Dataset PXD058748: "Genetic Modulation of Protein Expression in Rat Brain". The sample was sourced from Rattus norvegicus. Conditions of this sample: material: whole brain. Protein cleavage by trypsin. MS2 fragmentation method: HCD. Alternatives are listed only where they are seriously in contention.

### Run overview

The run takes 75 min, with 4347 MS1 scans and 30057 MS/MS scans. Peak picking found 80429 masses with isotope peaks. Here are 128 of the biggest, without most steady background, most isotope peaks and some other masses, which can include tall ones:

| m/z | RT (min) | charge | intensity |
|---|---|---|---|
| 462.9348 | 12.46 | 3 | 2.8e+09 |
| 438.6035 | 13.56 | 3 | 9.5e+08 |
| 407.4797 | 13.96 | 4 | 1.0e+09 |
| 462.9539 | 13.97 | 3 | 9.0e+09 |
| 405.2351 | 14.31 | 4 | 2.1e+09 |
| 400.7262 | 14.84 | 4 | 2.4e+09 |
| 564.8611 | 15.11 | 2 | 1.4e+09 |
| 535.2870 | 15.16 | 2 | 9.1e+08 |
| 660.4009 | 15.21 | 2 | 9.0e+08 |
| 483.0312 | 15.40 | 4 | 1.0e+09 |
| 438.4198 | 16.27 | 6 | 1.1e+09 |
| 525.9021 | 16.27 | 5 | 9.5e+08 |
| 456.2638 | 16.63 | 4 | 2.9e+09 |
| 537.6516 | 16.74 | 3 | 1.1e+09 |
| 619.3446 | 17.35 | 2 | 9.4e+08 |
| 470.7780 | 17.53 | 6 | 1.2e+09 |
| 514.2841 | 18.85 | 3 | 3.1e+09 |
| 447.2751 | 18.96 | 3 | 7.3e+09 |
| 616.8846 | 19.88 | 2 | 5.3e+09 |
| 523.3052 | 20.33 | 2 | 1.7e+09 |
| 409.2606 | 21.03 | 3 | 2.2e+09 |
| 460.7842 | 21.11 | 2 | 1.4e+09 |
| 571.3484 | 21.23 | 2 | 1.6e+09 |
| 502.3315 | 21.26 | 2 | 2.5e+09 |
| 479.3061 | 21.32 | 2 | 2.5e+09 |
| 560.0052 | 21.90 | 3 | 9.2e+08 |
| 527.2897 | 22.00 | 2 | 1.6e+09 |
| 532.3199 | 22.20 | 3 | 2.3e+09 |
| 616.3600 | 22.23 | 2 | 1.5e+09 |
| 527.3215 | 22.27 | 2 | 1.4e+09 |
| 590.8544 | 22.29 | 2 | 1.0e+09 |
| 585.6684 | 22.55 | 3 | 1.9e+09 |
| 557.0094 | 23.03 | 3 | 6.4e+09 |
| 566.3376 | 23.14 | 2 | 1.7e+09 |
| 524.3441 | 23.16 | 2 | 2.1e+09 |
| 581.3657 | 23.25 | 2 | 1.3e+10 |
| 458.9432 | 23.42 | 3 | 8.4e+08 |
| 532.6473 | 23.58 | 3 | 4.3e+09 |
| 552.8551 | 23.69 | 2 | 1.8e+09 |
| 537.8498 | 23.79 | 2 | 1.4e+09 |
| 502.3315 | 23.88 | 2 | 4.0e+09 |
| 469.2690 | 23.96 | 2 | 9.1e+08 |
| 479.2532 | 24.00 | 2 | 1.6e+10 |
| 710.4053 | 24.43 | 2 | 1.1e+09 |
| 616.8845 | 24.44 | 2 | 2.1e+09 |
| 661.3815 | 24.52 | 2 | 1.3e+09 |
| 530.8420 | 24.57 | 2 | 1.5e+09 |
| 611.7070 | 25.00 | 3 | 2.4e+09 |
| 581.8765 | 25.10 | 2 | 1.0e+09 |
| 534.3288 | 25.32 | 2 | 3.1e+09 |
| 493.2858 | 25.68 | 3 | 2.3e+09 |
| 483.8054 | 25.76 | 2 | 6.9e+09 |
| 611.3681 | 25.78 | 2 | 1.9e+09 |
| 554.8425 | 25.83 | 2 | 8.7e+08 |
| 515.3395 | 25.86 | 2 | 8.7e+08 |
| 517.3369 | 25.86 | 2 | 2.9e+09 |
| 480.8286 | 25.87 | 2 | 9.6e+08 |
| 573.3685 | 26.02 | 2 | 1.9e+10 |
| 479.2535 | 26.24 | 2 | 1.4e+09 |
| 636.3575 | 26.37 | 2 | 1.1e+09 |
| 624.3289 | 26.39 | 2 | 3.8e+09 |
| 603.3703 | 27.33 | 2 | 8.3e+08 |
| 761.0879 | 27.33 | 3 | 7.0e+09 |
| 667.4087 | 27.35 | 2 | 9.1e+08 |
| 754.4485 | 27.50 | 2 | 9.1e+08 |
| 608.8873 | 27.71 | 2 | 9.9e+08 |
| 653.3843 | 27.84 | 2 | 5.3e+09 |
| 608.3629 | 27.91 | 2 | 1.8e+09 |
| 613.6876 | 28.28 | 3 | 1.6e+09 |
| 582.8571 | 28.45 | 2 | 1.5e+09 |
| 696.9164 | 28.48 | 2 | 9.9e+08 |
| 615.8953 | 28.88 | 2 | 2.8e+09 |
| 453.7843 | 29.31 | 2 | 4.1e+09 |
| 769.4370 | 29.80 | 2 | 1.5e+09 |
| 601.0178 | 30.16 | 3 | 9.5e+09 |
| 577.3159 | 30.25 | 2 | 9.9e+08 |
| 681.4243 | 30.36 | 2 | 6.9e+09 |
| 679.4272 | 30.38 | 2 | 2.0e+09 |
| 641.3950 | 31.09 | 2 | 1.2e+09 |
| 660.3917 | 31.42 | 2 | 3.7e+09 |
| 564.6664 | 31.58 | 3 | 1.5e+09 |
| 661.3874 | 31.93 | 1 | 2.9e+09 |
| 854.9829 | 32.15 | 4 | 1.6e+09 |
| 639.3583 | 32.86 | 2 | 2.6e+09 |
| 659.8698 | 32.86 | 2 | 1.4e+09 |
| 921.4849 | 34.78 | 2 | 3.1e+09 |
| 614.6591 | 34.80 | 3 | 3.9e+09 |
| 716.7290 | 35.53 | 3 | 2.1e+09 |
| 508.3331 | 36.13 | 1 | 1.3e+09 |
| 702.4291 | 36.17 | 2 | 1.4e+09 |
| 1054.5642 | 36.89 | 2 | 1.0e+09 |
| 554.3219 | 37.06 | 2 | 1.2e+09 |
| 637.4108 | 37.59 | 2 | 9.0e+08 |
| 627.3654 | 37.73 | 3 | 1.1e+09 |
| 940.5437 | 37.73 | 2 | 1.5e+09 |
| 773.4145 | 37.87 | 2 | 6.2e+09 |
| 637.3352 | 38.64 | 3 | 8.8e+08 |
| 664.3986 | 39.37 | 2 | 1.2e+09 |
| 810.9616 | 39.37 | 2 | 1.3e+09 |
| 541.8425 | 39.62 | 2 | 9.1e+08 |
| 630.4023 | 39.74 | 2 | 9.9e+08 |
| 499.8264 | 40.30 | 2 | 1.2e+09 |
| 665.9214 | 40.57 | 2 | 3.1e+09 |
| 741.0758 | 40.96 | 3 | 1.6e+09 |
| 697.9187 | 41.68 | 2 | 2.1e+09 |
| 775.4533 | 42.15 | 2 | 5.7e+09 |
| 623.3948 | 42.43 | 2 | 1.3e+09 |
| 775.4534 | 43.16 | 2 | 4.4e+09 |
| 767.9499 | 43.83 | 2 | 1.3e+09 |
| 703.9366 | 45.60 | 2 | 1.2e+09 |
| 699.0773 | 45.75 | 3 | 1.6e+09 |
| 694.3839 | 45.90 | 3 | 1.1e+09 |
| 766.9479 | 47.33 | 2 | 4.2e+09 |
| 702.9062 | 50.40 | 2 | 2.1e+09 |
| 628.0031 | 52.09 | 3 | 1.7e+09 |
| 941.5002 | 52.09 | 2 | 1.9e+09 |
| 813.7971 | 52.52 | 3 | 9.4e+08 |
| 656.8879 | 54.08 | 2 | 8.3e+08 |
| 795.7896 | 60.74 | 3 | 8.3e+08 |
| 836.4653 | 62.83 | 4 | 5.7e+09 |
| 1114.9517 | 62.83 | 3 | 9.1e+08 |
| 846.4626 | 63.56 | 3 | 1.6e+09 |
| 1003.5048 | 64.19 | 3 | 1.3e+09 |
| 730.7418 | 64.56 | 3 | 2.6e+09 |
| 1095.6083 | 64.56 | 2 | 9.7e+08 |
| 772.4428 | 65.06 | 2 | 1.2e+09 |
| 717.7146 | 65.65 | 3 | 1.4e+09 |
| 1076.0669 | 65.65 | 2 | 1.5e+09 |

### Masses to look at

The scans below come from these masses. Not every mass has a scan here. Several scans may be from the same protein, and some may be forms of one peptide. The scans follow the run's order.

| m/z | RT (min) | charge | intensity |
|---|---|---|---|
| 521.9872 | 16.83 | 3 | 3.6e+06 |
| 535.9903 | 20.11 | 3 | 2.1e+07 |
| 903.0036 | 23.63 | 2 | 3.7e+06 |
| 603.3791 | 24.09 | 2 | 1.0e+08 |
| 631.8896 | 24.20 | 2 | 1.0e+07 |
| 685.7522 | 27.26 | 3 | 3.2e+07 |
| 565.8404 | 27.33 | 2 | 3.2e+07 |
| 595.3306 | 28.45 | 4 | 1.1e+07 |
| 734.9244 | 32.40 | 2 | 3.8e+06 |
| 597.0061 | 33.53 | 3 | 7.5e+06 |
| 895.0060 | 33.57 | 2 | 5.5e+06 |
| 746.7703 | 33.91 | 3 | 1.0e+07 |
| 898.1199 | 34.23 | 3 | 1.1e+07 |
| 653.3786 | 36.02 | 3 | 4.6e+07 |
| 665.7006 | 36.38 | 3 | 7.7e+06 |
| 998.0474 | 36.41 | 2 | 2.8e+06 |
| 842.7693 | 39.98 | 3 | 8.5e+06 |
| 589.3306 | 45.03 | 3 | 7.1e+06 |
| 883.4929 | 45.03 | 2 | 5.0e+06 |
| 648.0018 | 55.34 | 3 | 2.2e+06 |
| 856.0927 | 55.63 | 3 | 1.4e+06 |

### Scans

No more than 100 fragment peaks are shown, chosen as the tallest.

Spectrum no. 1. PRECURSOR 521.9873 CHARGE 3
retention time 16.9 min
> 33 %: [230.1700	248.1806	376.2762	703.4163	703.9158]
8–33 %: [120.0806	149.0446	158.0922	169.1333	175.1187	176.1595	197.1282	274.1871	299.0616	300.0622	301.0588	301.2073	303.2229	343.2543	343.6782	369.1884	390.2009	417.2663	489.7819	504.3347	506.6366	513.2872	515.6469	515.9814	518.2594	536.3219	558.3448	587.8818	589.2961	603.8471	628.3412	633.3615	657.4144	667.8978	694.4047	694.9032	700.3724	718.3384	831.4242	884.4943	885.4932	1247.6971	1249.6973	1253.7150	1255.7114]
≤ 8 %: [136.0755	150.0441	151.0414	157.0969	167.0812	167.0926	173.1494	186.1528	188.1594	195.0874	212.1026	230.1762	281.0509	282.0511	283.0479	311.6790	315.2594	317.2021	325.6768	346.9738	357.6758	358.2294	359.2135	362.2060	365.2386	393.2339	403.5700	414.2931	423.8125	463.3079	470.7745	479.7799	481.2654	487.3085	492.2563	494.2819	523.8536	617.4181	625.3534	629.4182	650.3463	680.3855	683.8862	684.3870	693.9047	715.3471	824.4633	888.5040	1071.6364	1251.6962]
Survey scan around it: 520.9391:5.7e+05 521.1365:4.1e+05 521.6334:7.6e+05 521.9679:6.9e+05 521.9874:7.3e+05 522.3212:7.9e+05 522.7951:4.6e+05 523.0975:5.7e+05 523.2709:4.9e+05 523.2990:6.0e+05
Assignment: [+229.1629]-C[+57.0215]QAELK[+229.1629]K[+229.1629] (fairly high)
From: BAR/IMD domain-containing adapter protein 2 (Baiap2, Q6GMN2)
Labelled peaks:
mz,ion
230.1700,intact tag
376.2762,y1
515.9814,parent-H2O^3+
718.3384,b4
587.8818,y6^2+
390.2009,b1
589.2961,b3
518.2594,b2
831.4242,b5
423.8125,y3^2+
523.8536,y5^2+
362.2060,a1

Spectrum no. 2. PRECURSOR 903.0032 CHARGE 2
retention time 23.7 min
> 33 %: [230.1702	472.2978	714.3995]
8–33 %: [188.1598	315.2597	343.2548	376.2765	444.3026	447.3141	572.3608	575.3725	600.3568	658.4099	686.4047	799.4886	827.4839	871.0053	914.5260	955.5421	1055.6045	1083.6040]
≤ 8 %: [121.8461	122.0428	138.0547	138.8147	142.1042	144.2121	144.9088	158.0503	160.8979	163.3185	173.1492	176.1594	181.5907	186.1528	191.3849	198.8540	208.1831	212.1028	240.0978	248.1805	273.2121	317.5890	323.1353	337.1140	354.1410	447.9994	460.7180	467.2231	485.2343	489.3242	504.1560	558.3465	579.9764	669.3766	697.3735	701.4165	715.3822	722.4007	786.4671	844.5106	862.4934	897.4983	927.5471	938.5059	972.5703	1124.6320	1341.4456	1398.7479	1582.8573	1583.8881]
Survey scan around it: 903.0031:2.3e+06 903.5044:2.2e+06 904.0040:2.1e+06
Assignment: [+229.1629]-LEQNLQQM[+15.9949]QAK[+229.1629] (high)
From: Nucleoprotein TPR (Tpr, F1MA98)
Labelled peaks:
mz,ion
230.1702,intact tag
714.3995,b4
472.2978,b2
376.2765,y1
343.2548,b1
955.5421,b6
827.4839,b5
315.2597,a1
600.3568,b3
871.0053,parent-CH4SO^2+
447.3141,y2
658.4099,y4-CH4SO
799.4886,a5
686.4047,a4
444.3026,a2
575.3725,y3
914.5260,y6-CH4SO
1083.6040,b7
572.3608,a3
1055.6045,a7
786.4671,y5-CH4SO
927.5471,a6
558.3465,y3-NH3
485.2343,internal EQNL
1398.7479,y10-CH4SO
697.3735,b4-NH3

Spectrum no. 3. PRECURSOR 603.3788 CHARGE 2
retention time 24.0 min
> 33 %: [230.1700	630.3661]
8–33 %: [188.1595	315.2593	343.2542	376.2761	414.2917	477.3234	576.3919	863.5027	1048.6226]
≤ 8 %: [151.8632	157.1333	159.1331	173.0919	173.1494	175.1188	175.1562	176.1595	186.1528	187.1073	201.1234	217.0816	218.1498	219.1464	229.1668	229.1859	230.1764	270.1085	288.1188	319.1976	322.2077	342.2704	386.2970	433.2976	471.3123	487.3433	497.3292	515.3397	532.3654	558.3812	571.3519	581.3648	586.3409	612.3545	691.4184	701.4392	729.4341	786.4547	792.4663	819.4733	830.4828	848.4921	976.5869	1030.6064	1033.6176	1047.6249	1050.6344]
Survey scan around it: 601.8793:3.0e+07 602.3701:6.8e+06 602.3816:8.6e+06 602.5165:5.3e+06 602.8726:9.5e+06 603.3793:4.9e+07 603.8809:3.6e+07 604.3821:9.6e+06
Assignment: [+229.1629]-LATDVTK[+229.1629] (high)
From: Albumin (Alb, P02770)
Labelled peaks:
mz,ion
230.1700,intact tag
630.3661,b4
343.2542,b1
315.2593,a1
477.3234,y2
376.2761,y1
576.3919,y3
414.2917,b2
863.5027,y6
729.4341,b5
792.4663,y5
515.3397,b3
386.2970,a2
691.4184,y4
270.1085,internal ATD-H2O
830.4828,b6
558.3812,y3-H2O
701.4392,a5
288.1188,internal ATD
487.3433,a3
612.3545,b4-H2O
217.0816,internal TD
497.3292,b3-H2O
201.1234,internal VT
173.0919,internal AT

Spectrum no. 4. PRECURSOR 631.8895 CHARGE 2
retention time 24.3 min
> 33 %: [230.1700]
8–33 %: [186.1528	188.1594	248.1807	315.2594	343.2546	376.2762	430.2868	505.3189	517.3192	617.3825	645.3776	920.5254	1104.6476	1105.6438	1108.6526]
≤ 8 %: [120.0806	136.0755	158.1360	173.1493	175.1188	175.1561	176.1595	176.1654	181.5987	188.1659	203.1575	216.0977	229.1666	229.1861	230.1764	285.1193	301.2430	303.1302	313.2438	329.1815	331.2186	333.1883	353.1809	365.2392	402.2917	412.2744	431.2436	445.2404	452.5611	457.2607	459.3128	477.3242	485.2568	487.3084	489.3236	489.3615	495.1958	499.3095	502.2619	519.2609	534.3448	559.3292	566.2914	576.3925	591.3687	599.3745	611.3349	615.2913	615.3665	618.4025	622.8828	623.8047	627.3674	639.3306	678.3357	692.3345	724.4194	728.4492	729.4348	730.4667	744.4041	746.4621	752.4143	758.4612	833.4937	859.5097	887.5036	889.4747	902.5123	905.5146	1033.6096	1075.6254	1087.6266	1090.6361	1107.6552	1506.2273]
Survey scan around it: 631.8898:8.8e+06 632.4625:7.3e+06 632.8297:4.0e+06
Assignment: [+229.1629]-LSSQIEK[+229.1629] (fairly high)
From: Nucleoprotein TPR (Tpr, F1MA98)
Labelled peaks:
mz,ion
230.1700,intact tag
376.2762,y1
645.3776,b4
315.2594,a1
505.3189,y2
343.2546,b1
430.2868,b2
617.3825,a4
920.5254,y6
517.3192,b3
758.4612,b5
618.4025,y3
887.5036,b6
402.2917,a2
489.3236,a3
499.3095,b3-H2O
730.4667,a5
833.4937,y5
627.3674,b4-H2O
487.3084,y2-H2O
729.4348,y4-NH3
746.4621,y4
303.1302,internal SSQ
329.1815,internal SQI
902.5123,y6-H2O
285.1193,internal SSQ-H2O
859.5097,a6
412.2744,b2-H2O
622.8828,parent-H2O^2+
728.4492,y4-H2O

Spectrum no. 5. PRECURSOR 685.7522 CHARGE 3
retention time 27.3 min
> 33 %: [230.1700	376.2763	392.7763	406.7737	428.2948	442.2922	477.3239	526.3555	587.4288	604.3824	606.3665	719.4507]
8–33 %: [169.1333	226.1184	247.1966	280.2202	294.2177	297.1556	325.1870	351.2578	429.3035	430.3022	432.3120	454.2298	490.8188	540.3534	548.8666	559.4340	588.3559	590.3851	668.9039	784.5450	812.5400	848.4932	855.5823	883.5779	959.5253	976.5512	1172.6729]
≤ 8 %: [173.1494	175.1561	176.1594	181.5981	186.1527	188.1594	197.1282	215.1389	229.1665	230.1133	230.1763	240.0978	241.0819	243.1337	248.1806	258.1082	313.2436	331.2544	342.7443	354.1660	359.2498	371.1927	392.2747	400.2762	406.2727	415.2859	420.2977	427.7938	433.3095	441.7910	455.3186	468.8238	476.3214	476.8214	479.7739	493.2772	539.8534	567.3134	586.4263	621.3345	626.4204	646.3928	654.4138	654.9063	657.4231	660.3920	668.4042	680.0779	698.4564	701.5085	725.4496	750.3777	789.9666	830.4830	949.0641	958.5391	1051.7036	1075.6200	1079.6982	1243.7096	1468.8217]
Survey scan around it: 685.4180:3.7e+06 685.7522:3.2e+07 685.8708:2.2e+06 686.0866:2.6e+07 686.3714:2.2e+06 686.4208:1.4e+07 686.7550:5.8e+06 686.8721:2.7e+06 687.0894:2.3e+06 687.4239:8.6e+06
Assignment: [+229.1629]-K[+229.1629]PQAPVQELETK[+229.1629] (high)
From: Equilibrative nucleoside transporter 2 (Slc29a2, O54699)
Labelled peaks:
mz,ion
230.1700,intact tag
442.2922,b4^2+
406.7737,b3^2+
587.4288,b1
477.3239,y2
606.3665,y3
719.4507,y4
604.3824,b7^2+
376.2763,y1
540.3534,b6^2+
490.8188,b5^2+
848.4932,y5
668.9039,b8^2+
294.2177,b1^2+
812.5400,b3
883.5779,b4
559.4340,a1
169.1333,internal PV-CO
976.5512,y6
1172.6729,y8
855.5823,a4
325.1870,internal PVQ
959.5253,y6-NH3
226.1184,internal PQ
297.1556,internal PQA
454.2298,internal PVQE
588.3559,y3-H2O
784.5450,a3
258.1082,internal QE
1468.8217,y11
197.1282,internal PV
342.7443,b2^2+
830.4830,y5-H2O
725.4496,b9^2+
1075.6200,y7
1051.7036,a6
1079.6982,b6
215.1389,internal EL-CO
958.5391,y6-H2O
660.3920,b8-NH3^2+
493.2772,internal PQAPV
1243.7096,y9
243.1337,internal EL
240.0978,internal QE-H2O
359.2498,y1-NH3
479.7739,y6-H2O^2+
371.1927,internal QEL
230.1133,internal QE-CO
680.0779,parent-NH3^3+
567.3134,internal PVQEL
789.9666,b10^2+
621.3345,internal PQAPVQ

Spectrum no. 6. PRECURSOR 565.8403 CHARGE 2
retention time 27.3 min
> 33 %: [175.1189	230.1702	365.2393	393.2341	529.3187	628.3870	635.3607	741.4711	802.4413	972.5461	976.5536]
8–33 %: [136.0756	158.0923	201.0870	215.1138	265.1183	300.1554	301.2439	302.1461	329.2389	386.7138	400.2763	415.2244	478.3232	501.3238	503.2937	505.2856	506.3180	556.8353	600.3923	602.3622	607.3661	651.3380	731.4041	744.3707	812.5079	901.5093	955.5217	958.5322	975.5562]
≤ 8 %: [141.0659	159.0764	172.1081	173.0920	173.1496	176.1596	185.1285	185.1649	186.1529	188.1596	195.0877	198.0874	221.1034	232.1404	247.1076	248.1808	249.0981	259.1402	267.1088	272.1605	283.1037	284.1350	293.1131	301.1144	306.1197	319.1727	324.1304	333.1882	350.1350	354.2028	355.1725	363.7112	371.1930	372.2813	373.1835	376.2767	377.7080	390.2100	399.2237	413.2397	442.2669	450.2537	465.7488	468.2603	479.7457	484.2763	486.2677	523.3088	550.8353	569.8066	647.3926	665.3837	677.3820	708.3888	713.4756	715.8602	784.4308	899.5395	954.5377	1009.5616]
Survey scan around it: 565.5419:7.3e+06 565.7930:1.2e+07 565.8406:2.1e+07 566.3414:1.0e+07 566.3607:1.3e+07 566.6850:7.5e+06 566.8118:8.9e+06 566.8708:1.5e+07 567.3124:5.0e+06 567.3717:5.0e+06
Assignment: [+229.1629]-VAEVLASGR (high)
From: Apoptosis-inducing factor 3 (Aifm3, A0A8I6A793)
Labelled peaks:
mz,ion
230.1702,intact tag
628.3870,b4
529.3187,b3
802.4413,y8
741.4711,b5
175.1189,y1
602.3622,y6
158.0923,y1-NH3
301.2439,a1
329.2389,b1
300.1554,internal AEV
400.2763,b2
812.5079,b6
731.4041,y7
302.1461,y3-NH3
215.1138,y2-NH3
600.3923,a4
501.3238,a3
503.2937,y5
556.8353,parent-H2O^2+
319.1727,y3
390.2100,y4
373.1835,y4-NH3
413.2397,internal AEVL
232.1404,y2
899.5395,b7
486.2677,y5-NH3
372.2813,a2
713.4756,a5
272.1605,internal LAS
784.4308,y8-H2O

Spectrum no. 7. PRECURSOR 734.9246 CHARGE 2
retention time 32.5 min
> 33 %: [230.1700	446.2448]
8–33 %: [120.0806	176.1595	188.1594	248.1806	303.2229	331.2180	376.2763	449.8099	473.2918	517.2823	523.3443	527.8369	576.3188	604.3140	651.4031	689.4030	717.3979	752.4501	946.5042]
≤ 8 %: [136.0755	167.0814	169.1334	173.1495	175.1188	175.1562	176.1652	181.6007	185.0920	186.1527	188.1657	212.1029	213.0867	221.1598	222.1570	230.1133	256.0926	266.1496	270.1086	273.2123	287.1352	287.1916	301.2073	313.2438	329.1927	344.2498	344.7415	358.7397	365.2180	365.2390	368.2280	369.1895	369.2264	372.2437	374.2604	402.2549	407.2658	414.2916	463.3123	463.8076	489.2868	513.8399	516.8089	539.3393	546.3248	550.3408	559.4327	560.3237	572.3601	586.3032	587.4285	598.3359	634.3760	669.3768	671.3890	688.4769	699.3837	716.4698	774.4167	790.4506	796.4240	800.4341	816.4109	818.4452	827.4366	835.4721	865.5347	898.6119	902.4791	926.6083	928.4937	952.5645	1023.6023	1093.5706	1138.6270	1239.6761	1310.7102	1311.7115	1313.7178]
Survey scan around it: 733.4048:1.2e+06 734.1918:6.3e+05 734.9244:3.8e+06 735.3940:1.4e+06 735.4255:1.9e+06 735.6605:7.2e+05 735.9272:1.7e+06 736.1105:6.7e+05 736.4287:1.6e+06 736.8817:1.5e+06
Assignment: [+229.1629]-TDASLTQFK[+229.1629] (high)
From: tRNA (guanine(27)-N(2))-dimethyltransferase (Trmt1l, Q496Z9)
Labelled peaks:
mz,ion
230.1700,intact tag
446.2448,b2
376.2763,y1
604.3140,b4
523.3443,y2
717.3979,b5
517.2823,b3
752.4501,y4
946.5042,b7
651.4031,y3
331.2180,b1
120.0806,imm. F
576.3188,a4
303.2229,a1
689.4030,a5
800.4341,b6-H2O
818.4452,b6
1023.6023,y7
586.3032,b4-H2O
699.3837,b5-H2O
634.3760,y3-NH3
1093.5706,b8
1138.6270,y8
865.5347,y5
489.2868,a3
790.4506,a6
928.4937,b7-H2O
952.5645,y6

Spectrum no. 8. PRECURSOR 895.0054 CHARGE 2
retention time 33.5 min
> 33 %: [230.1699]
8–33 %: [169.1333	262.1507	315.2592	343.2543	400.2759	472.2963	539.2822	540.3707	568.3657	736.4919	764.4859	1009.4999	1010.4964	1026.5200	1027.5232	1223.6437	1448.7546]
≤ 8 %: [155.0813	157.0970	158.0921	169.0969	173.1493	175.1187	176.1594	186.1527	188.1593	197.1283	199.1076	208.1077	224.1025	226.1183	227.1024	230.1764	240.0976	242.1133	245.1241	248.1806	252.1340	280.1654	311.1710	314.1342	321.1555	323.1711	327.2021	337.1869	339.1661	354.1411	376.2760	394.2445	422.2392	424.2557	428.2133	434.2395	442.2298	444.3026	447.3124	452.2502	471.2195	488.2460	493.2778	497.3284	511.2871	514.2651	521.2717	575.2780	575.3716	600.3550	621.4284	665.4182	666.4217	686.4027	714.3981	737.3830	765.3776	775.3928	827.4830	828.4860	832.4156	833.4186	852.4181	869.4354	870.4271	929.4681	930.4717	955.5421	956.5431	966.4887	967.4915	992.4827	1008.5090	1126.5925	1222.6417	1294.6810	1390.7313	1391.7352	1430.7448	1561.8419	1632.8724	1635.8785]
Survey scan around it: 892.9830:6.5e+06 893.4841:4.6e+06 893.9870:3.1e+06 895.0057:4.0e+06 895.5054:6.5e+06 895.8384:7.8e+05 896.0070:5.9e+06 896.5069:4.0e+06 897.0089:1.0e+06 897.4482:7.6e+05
Against scan 2, this peptide measures about 16.00 Da lighter. The peaks in common include scan 2's b2, b3, b4, b5, b6, y1, y2 and y3.
Assignment: [+229.1629]-LEQNLQQMQAK[+229.1629] (fairly high)
From: Nucleoprotein TPR (Tpr, F1MA98)
Labelled peaks:
mz,ion
230.1699,intact tag
315.2592,a1
343.2543,b1
472.2963,b2
714.3981,b4
376.2760,y1
600.3550,b3
447.3124,y2
827.4830,b5
686.4027,a4
575.3716,y3
444.3026,a2
955.5421,b6
Likely interfering peptide: [+229.1629]-LGPAPVPPGSLSPESR, charge 2, m/z 895.50; its peaks: y1 175.1187, y2 262.1507, b2 400.2759, y4 488.2460, b3 497.3284, b4 568.3657, y5 575.2780, b5 665.4182, b6 764.4859, y7 775.3928, y8 832.4156, y9 929.4681, y10 1026.5200, y12 1222.6417, y14 1390.7313

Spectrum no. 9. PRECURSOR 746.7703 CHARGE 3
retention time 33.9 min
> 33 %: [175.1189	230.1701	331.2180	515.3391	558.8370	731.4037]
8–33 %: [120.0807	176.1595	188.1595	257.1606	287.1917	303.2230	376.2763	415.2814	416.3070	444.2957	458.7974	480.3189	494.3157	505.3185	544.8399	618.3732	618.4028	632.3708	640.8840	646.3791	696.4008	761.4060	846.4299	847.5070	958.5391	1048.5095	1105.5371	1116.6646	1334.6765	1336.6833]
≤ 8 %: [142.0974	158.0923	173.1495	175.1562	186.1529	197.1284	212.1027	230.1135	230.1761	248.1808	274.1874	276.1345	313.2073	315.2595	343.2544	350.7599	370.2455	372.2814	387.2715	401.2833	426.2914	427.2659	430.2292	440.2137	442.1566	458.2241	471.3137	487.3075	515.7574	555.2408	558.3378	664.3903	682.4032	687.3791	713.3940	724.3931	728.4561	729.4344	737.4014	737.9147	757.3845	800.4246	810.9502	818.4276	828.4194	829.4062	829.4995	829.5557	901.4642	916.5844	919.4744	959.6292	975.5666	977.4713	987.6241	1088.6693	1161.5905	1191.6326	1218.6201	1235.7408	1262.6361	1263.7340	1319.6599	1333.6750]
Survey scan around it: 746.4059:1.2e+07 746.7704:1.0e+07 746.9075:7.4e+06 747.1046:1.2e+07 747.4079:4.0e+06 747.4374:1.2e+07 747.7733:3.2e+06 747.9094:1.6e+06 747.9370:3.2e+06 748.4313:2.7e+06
Assignment: [+229.1629]-LK[+229.1629]ESAEFQTQLEK[+229.1629] (high)
From: Nucleoprotein TPR (Tpr, F1MA98)
Labelled peaks:
mz,ion
230.1701,intact tag
558.8370,b6^2+
376.2763,y1
505.3185,y2
632.3708,b7^2+
618.4028,y3
696.4008,b8^2+
494.3157,b5^2+
458.7974,b4^2+
1116.6646,b6
415.2814,b3^2+
847.5070,y5
958.5391,y6-NH3
120.0807,imm. F
737.9147,b9-H2O^2+
343.2544,b1
1088.6693,a6
729.4344,y4-NH3
987.6241,b5
487.3075,y2-H2O
350.7599,b2^2+
315.2595,a1
959.6292,a5
1235.7408,a7
829.5557,b3
1263.7340,b7
916.5844,b4
829.4995,y5-H2O
810.9502,b10^2+
728.4561,y4-H2O
975.5666,y6

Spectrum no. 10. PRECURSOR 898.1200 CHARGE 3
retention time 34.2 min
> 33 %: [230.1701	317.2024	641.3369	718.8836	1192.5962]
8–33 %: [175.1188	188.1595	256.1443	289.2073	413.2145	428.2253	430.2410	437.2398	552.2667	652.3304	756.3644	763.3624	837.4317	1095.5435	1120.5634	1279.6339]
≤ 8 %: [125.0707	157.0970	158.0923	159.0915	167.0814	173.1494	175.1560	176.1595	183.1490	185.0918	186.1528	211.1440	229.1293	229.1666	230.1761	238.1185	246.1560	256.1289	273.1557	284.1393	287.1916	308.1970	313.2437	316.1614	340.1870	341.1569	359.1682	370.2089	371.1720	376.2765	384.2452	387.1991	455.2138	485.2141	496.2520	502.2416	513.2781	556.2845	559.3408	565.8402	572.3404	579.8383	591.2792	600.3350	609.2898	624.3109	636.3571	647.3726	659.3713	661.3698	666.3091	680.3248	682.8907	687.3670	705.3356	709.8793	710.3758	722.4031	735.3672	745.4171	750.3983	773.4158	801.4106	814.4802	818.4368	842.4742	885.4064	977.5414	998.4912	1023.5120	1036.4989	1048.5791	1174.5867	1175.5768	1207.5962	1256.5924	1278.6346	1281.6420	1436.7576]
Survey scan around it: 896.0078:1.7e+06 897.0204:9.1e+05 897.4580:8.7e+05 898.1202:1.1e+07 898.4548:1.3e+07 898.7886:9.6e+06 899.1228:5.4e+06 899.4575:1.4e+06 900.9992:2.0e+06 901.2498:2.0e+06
Assignment: [+229.1629]-SPWSNK[+229.1629]YDPPLEDGAM[+15.9949]PSAR (high)
From: F-actin-capping protein subunit beta (Capzb, Q5XI32)
Labelled peaks:
mz,ion
230.1701,intact tag
1192.5962,y12-CH4SO
641.3369,y7-CH4SO
718.8836,b8^2+
317.2024,b1
289.2073,a1
430.2410,y4
175.1188,y1
413.2145,y4-NH3
1095.5435,y11-CH4SO
552.2667,internal PPLED
756.3644,y8-CH4SO
437.2398,internal PPLE
579.8383,b6^2+
158.0923,y1-NH3
600.3350,b3
572.3404,a3
801.4106,b5
246.1560,y2
687.3670,b4
513.2781,y5-CH4SO
750.3983,internal NK[+229.1629]YD
308.1970,internal PPL
885.4064,y9-CH4SO
636.3571,internal K[+229.1629]YD
661.3698,b7^2+
998.4912,y10-CH4SO
455.2138,internal PLED
340.1870,internal PLE
238.1185,internal PSA-H2O
842.4742,internal PWSNK[+229.1629]
229.1293,y2-NH3
316.1614,y3-NH3
559.3408,internal SNK[+229.1629]
659.3713,a4
1436.7576,b8
371.1720,internal PWS
1256.5924,y12
773.4158,a5
609.2898,internal PPLEDG
159.0915,imm. W
710.3758,b8-NH3^2+
705.3356,y7
256.1289,internal PSA
709.8793,b8-H2O^2+
722.4031,internal SNK[+229.1629]Y
485.2141,internal PWSN
745.4171,internal WSNK[+229.1629]

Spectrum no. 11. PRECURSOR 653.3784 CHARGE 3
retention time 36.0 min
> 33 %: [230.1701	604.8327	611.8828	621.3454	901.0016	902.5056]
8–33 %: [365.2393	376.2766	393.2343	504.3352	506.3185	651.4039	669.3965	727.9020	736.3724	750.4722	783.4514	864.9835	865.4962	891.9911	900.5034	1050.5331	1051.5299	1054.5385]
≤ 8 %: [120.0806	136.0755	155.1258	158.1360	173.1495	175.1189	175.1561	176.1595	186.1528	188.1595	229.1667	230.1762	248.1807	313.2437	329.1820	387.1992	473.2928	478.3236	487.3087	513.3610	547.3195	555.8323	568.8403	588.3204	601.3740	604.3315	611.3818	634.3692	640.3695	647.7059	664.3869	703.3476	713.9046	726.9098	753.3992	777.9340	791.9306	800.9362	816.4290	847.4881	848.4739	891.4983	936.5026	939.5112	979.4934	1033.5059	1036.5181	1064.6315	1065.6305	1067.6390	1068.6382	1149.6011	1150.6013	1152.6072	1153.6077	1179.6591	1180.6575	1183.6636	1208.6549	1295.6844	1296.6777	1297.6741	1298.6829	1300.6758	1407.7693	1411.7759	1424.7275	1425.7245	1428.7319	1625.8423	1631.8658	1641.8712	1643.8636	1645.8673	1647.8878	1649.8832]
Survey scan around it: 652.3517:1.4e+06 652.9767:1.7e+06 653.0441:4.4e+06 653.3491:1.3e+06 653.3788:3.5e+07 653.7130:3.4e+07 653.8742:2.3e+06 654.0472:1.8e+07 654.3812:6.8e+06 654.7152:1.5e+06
Assignment: [+229.1629]-YIDDK[+229.1629]DVFQK[+229.1629] (high)
From: Cullin 2 (Cul2, D4A0H4)
Labelled peaks:
mz,ion
230.1701,intact tag
604.8327,b6^2+
611.8828,y6^2+
621.3454,b3
736.3724,b4
393.2343,b1
376.2766,y1
750.4722,y4
651.4039,y3
669.3965,y7^2+
504.3352,y2
365.2393,a1
865.4962,y5
506.3185,b2
783.4514,y9^2+
727.9020,b8^2+
726.9098,y8^2+
1208.6549,b6
473.2928,internal DK[+229.1629]
120.0806,imm. F
791.9306,b9^2+
588.3204,internal DDK[+229.1629]
478.3236,a2
1180.6575,a6
487.3087,y2-NH3
547.3195,b5^2+
847.4881,y5-H2O
703.3476,internal DDK[+229.1629]D
136.0755,imm. Y
647.7059,parent-NH3^3+
848.4739,y5-NH3

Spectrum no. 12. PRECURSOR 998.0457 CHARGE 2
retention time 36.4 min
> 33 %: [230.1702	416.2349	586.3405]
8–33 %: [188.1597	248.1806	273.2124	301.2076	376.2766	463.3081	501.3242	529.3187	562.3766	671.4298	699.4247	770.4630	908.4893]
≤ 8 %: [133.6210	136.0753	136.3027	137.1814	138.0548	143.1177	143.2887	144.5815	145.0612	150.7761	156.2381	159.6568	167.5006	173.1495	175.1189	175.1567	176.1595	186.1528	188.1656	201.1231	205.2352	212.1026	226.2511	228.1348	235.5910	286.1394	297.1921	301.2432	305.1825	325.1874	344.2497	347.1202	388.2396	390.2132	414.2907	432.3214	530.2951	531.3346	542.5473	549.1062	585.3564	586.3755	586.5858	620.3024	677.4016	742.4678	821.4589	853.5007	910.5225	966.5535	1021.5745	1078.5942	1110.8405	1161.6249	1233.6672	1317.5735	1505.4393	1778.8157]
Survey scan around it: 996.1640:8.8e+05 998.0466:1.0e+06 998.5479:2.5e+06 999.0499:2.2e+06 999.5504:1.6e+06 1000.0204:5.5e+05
Assignment: [+229.1629]-ADIGIAM[+15.9949]GISGSDVSK[+229.1629] (high)
From: Sodium/potassium-transporting ATPase subunit alpha-2 (Atp1a2, P06686)
Labelled peaks:
mz,ion
416.2349,b2
230.1702,intact tag
586.3405,b4
376.2766,y1
463.3081,y2
699.4247,b5
671.4298,a5
301.2076,b1
529.3187,b3
562.3766,y3
273.2124,a1
908.4893,y7
770.4630,b6
501.3242,a3
821.4589,y6
1078.5942,y9
910.5225,b8-CH4SO
1161.6249,y10-CH4SO
677.4016,y4
347.1202,internal SGSD
853.5007,b7-CH4SO
201.1231,internal IS
286.1394,internal DIG
742.4678,a6
388.2396,a2
1021.5745,y8
145.0612,internal SG

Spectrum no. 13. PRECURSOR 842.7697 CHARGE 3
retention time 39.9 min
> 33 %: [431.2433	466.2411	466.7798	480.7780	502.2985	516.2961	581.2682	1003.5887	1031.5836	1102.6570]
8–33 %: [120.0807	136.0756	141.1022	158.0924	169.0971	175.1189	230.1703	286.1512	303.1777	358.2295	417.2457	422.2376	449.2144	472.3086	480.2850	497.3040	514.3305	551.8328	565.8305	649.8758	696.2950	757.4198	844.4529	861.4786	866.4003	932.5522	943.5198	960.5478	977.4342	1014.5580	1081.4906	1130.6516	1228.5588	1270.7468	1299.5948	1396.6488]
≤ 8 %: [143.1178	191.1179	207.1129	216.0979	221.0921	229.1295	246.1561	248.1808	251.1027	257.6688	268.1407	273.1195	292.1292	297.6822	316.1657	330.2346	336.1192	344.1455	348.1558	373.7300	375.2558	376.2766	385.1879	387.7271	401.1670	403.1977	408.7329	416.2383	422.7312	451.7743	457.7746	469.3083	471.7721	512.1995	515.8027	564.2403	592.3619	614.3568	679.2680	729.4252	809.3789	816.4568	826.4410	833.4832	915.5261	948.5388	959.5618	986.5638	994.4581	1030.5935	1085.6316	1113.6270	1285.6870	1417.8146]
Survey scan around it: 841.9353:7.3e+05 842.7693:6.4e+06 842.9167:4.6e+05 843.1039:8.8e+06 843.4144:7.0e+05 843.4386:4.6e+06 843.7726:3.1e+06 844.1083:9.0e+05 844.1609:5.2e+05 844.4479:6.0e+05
Assignment: [+229.1629]-QRPYSVAVPAFSQGLDDYGAR (high)
From: BAR/IMD domain-containing adapter protein 2 (Baiap2, Q6GMN2)
Labelled peaks:
mz,ion
466.2411,y4
516.2961,b7^2+
1102.6570,a8
480.7780,b6^2+
1003.5887,a7
581.2682,y5
431.2433,b5^2+
1031.5836,b7
141.1022,internal PA-CO
175.1189,y1
169.0971,internal PA
565.8305,b8^2+
120.0807,imm. F
866.4003,y8
497.3040,b2-NH3
230.1703,intact tag
1081.4906,y10
932.5522,a6
844.4529,b5-NH3
1396.6488,y13
1130.6516,b8
1014.5580,b7-NH3
960.5478,b6
514.3305,b2
1228.5588,y11
1299.5948,y12
286.1512,y3-NH3
136.0756,imm. Y
449.2144,y4-NH3
158.0924,y1-NH3
977.4342,y9-NH3
303.1777,y3
696.2950,y6
358.2295,b1
943.5198,b6-NH3
649.8758,b10^2+
422.2376,b5-H2O^2+
861.4786,b5
757.4198,b4-NH3
316.1657,internal PAF
614.3568,b9^2+
273.1195,internal SQG
297.6822,b3-NH3^2+
229.1295,y2-NH3
809.3789,y7
216.0979,internal SQ
336.1192,internal DYG
833.4832,a5
251.1027,internal YS
994.4581,y9
221.0921,internal YG
564.2403,y5-NH3
257.6688,b2^2+
403.1977,internal PAFS
471.7721,b6-H2O^2+
401.1670,internal GLDD
1113.6270,b8-NH3
330.2346,a1
292.1292,internal YGA
246.1561,y2
348.1558,internal PYS
344.1455,internal LDD
387.7271,b4^2+
679.2680,y6-NH3
422.7312,b5-NH3^2+

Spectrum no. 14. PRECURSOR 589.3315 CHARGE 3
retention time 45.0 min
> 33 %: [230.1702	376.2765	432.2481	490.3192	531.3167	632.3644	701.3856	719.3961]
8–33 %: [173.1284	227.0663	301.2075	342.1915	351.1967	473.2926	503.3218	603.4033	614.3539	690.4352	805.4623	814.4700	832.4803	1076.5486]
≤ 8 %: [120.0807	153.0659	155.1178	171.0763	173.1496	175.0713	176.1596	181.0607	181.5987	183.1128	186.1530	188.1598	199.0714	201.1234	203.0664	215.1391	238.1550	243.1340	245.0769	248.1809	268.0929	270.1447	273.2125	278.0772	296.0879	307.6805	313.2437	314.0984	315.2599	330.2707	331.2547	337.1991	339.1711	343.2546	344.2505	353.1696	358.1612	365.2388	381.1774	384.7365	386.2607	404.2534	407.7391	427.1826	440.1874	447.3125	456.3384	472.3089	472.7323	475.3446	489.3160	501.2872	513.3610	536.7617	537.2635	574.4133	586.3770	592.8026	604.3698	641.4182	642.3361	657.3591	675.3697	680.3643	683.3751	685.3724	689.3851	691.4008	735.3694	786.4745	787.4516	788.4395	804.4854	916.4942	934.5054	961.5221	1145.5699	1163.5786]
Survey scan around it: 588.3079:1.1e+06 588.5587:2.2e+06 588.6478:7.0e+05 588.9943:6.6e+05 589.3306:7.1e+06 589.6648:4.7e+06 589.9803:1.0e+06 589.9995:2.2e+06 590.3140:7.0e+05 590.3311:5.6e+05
Assignment: [+229.1629]-AMVTSLEDSLNK[+229.1629] (high)
From: Nucleoprotein TPR (Tpr, F1MA98)
Labelled peaks:
mz,ion
490.3192,y2
230.1702,intact tag
719.3961,b5
701.3856,b5-H2O
376.2765,y1
432.2481,b2
531.3167,b3
632.3644,b4
603.4033,y3
614.3539,b4-H2O
173.1284,internal VT-CO
301.2075,b1
690.4352,y4
832.4803,b6
473.2926,y2-NH3
805.4623,y5
814.4700,b6-H2O
503.3218,a3
1076.5486,b8
227.0663,internal ED-H2O
691.4008,a5
961.5221,b7
1145.5699,b9-H2O
404.2534,a2
243.1340,internal LE
201.1234,internal VT
273.2125,a1
804.4854,a6
934.5054,y6
215.1391,internal LE-CO
358.1612,internal LED
916.4942,y6-H2O
787.4516,y5-H2O
472.3089,y2-H2O
245.0769,internal ED
203.0664,internal DS
183.1128,internal VT-H2O
604.3698,a4
586.3770,y3-NH3
175.0713,internal DS-CO
1163.5786,b9
788.4395,y5-NH3

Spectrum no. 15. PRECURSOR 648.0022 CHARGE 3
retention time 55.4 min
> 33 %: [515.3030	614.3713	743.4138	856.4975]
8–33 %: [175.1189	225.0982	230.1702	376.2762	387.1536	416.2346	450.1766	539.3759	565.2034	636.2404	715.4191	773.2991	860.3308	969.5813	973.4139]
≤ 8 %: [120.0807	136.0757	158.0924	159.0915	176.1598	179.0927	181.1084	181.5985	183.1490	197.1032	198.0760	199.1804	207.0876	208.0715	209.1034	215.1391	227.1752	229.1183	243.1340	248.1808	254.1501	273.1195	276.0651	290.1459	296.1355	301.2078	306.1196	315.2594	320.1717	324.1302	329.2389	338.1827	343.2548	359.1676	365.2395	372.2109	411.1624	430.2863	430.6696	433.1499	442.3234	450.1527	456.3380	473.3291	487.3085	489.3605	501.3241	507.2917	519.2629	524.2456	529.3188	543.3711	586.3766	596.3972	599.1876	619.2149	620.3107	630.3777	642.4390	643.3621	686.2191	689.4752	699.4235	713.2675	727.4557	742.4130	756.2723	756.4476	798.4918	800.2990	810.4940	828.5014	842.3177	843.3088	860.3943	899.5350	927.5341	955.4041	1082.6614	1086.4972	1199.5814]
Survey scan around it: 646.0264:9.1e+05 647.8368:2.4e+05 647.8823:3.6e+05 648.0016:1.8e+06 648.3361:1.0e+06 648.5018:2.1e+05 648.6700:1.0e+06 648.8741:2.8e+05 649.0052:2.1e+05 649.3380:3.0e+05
Assignment: [+229.1629]-ADVVELLLSHADC[+57.0215]DR (high)
From: Protein fem-1 homolog B (Fem1b, P0C6P7)
Labelled peaks:
mz,ion
743.4138,b5
515.3030,b3
856.4975,b6
614.3713,b4
416.2346,b2
636.2404,y5
860.3308,y7
450.1766,y3
175.1189,y1
973.4139,y8
230.1702,intact tag
773.2991,y6
387.1536,y6^2+
969.5813,b7
565.2034,y4
225.0982,internal SH
715.4191,a5
1086.4972,y9
487.3085,a3
209.1034,internal HA
430.6696,y7^2+
296.1355,internal SHA
828.5014,a6
199.1804,internal LL-CO
197.1032,internal SH-CO
158.0924,y1-NH3
411.1624,internal SHAD
433.1499,y3-NH3
181.1084,internal HA-CO
842.3177,y7-H2O
586.3766,a4
338.1827,internal LSH
276.0651,internal DC[+57.0215]
301.2078,b1
324.1302,internal HAD
955.4041,y8-H2O
229.1183,internal VE
1082.6614,b8
756.2723,y6-NH3
619.2149,y5-NH3
273.1195,y2-NH3
207.0876,internal SH-H2O
290.1459,y2
227.1752,internal LL
1199.5814,y10
215.1391,internal EL-CO
843.3088,y7-NH3
320.1717,internal LSH-H2O
243.1340,internal EL

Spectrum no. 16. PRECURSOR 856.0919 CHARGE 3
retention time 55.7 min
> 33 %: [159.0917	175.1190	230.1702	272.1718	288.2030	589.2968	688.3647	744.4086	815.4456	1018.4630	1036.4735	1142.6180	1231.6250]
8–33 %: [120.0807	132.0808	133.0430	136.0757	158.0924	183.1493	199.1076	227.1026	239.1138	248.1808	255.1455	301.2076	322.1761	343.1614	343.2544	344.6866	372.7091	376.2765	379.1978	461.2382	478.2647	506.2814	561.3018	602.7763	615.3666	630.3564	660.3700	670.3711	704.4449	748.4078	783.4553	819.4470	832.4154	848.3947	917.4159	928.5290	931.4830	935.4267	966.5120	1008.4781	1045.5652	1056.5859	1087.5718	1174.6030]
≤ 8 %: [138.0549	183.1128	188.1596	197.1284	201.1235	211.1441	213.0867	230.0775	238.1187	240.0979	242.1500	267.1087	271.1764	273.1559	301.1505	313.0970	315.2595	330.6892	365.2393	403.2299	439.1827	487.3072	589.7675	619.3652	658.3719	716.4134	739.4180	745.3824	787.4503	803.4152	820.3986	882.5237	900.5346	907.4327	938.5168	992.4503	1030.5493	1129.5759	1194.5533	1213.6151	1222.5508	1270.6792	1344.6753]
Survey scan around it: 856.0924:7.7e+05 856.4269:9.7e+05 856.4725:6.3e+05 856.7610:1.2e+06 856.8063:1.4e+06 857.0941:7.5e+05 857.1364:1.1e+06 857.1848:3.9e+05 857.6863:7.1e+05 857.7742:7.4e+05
Assignment: [+229.1629]-AC[+57.0215]QVC[+57.0215]STWIGSGVVSDLNDLR (high)
From: HEAT repeat containing 5B (Heatr5b, A0ABK0LGW6)
Labelled peaks:
mz,ion
159.0917,imm. W
288.2030,y2
589.2968,b3
230.1702,intact tag
688.3647,b4
175.1190,y1
1036.4735,b7
1018.4630,b7-H2O
1231.6250,y12
630.3564,y5
848.3947,b5
931.4830,y8
832.4154,y7
935.4267,b6
561.3018,a3
461.2382,b2
1008.4781,a7
660.3700,a4
1087.5718,y10
158.0924,y1-NH3
917.4159,b6-H2O
1174.6030,y11
343.1614,internal DLN
133.0430,imm. C(cam)
301.2076,b1
820.3986,a5
1213.6151,y12-H2O
1030.5493,y9
1194.5533,a8
301.1505,internal GSGV
745.3824,y6
403.2299,y3
1222.5508,b8
230.0775,internal ND
271.1764,y2-NH3
907.4327,a6
Likely interfering peptide: [+229.1629]-ISGQEAIQQLQPPEDGLFLVR, charge 3, m/z 856.47; its peaks: b3 487.3072, b4 615.3666, y6 704.4449, b5 744.4086, b6 815.4456, b7 928.5290, y9 1045.5652, b8 1056.5859, y10 1142.6180, y11 1270.6792

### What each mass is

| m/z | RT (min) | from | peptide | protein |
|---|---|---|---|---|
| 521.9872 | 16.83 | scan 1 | [+229.1629]-C[+57.0215]QAELK[+229.1629]K[+229.1629] | Baiap2 |
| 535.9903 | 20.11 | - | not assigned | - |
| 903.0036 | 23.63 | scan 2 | [+229.1629]-LEQNLQQM[+15.9949]QAK[+229.1629] | Tpr |
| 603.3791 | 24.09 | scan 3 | [+229.1629]-LATDVTK[+229.1629] | Alb |
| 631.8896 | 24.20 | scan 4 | [+229.1629]-LSSQIEK[+229.1629] | Tpr |
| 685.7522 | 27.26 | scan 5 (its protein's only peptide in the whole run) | [+229.1629]-K[+229.1629]PQAPVQELETK[+229.1629] | Slc29a2 (rests on one peptide) |
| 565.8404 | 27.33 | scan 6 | [+229.1629]-VAEVLASGR | Aifm3 |
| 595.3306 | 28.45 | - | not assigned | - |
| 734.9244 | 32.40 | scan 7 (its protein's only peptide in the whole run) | [+229.1629]-TDASLTQFK[+229.1629] | Trmt1l (rests on one peptide) |
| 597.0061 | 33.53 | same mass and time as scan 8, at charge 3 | [+229.1629]-LEQNLQQMQAK[+229.1629] | Tpr |
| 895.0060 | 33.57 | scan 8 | [+229.1629]-LEQNLQQMQAK[+229.1629] | Tpr |
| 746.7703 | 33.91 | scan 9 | [+229.1629]-LK[+229.1629]ESAEFQTQLEK[+229.1629] | Tpr |
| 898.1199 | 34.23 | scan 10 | [+229.1629]-SPWSNK[+229.1629]YDPPLEDGAM[+15.9949]PSAR | Capzb |
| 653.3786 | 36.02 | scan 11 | [+229.1629]-YIDDK[+229.1629]DVFQK[+229.1629] | Cul2 |
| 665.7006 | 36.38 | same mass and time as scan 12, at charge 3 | [+229.1629]-ADIGIAM[+15.9949]GISGSDVSK[+229.1629] | Atp1a2 |
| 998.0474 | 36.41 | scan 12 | [+229.1629]-ADIGIAM[+15.9949]GISGSDVSK[+229.1629] | Atp1a2 |
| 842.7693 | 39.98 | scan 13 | [+229.1629]-QRPYSVAVPAFSQGLDDYGAR | Baiap2 |
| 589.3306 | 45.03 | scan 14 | [+229.1629]-AMVTSLEDSLNK[+229.1629] | Tpr |
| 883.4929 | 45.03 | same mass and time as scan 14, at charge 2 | [+229.1629]-AMVTSLEDSLNK[+229.1629] | Tpr |
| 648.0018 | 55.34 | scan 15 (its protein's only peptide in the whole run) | [+229.1629]-ADVVELLLSHADC[+57.0215]DR | Fem1b (rests on one peptide) |
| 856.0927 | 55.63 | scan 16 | [+229.1629]-AC[+57.0215]QVC[+57.0215]STWIGSGVVSDLNDLR | Heatr5b |

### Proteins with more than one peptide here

- Scans 1 and 13: 2 peptides of BAR/IMD domain-containing adapter protein 2 (Baiap2, Q6GMN2). These scans cover residues 137-143 and 489-509 of its 535 residues.
- Scans 2, 4, 8, 9 and 14: 4 peptides of Nucleoprotein TPR (Tpr, F1MA98). These scans cover residues 837-843, 967-978, 994-1006 and 1286-1296 of its 2360 residues.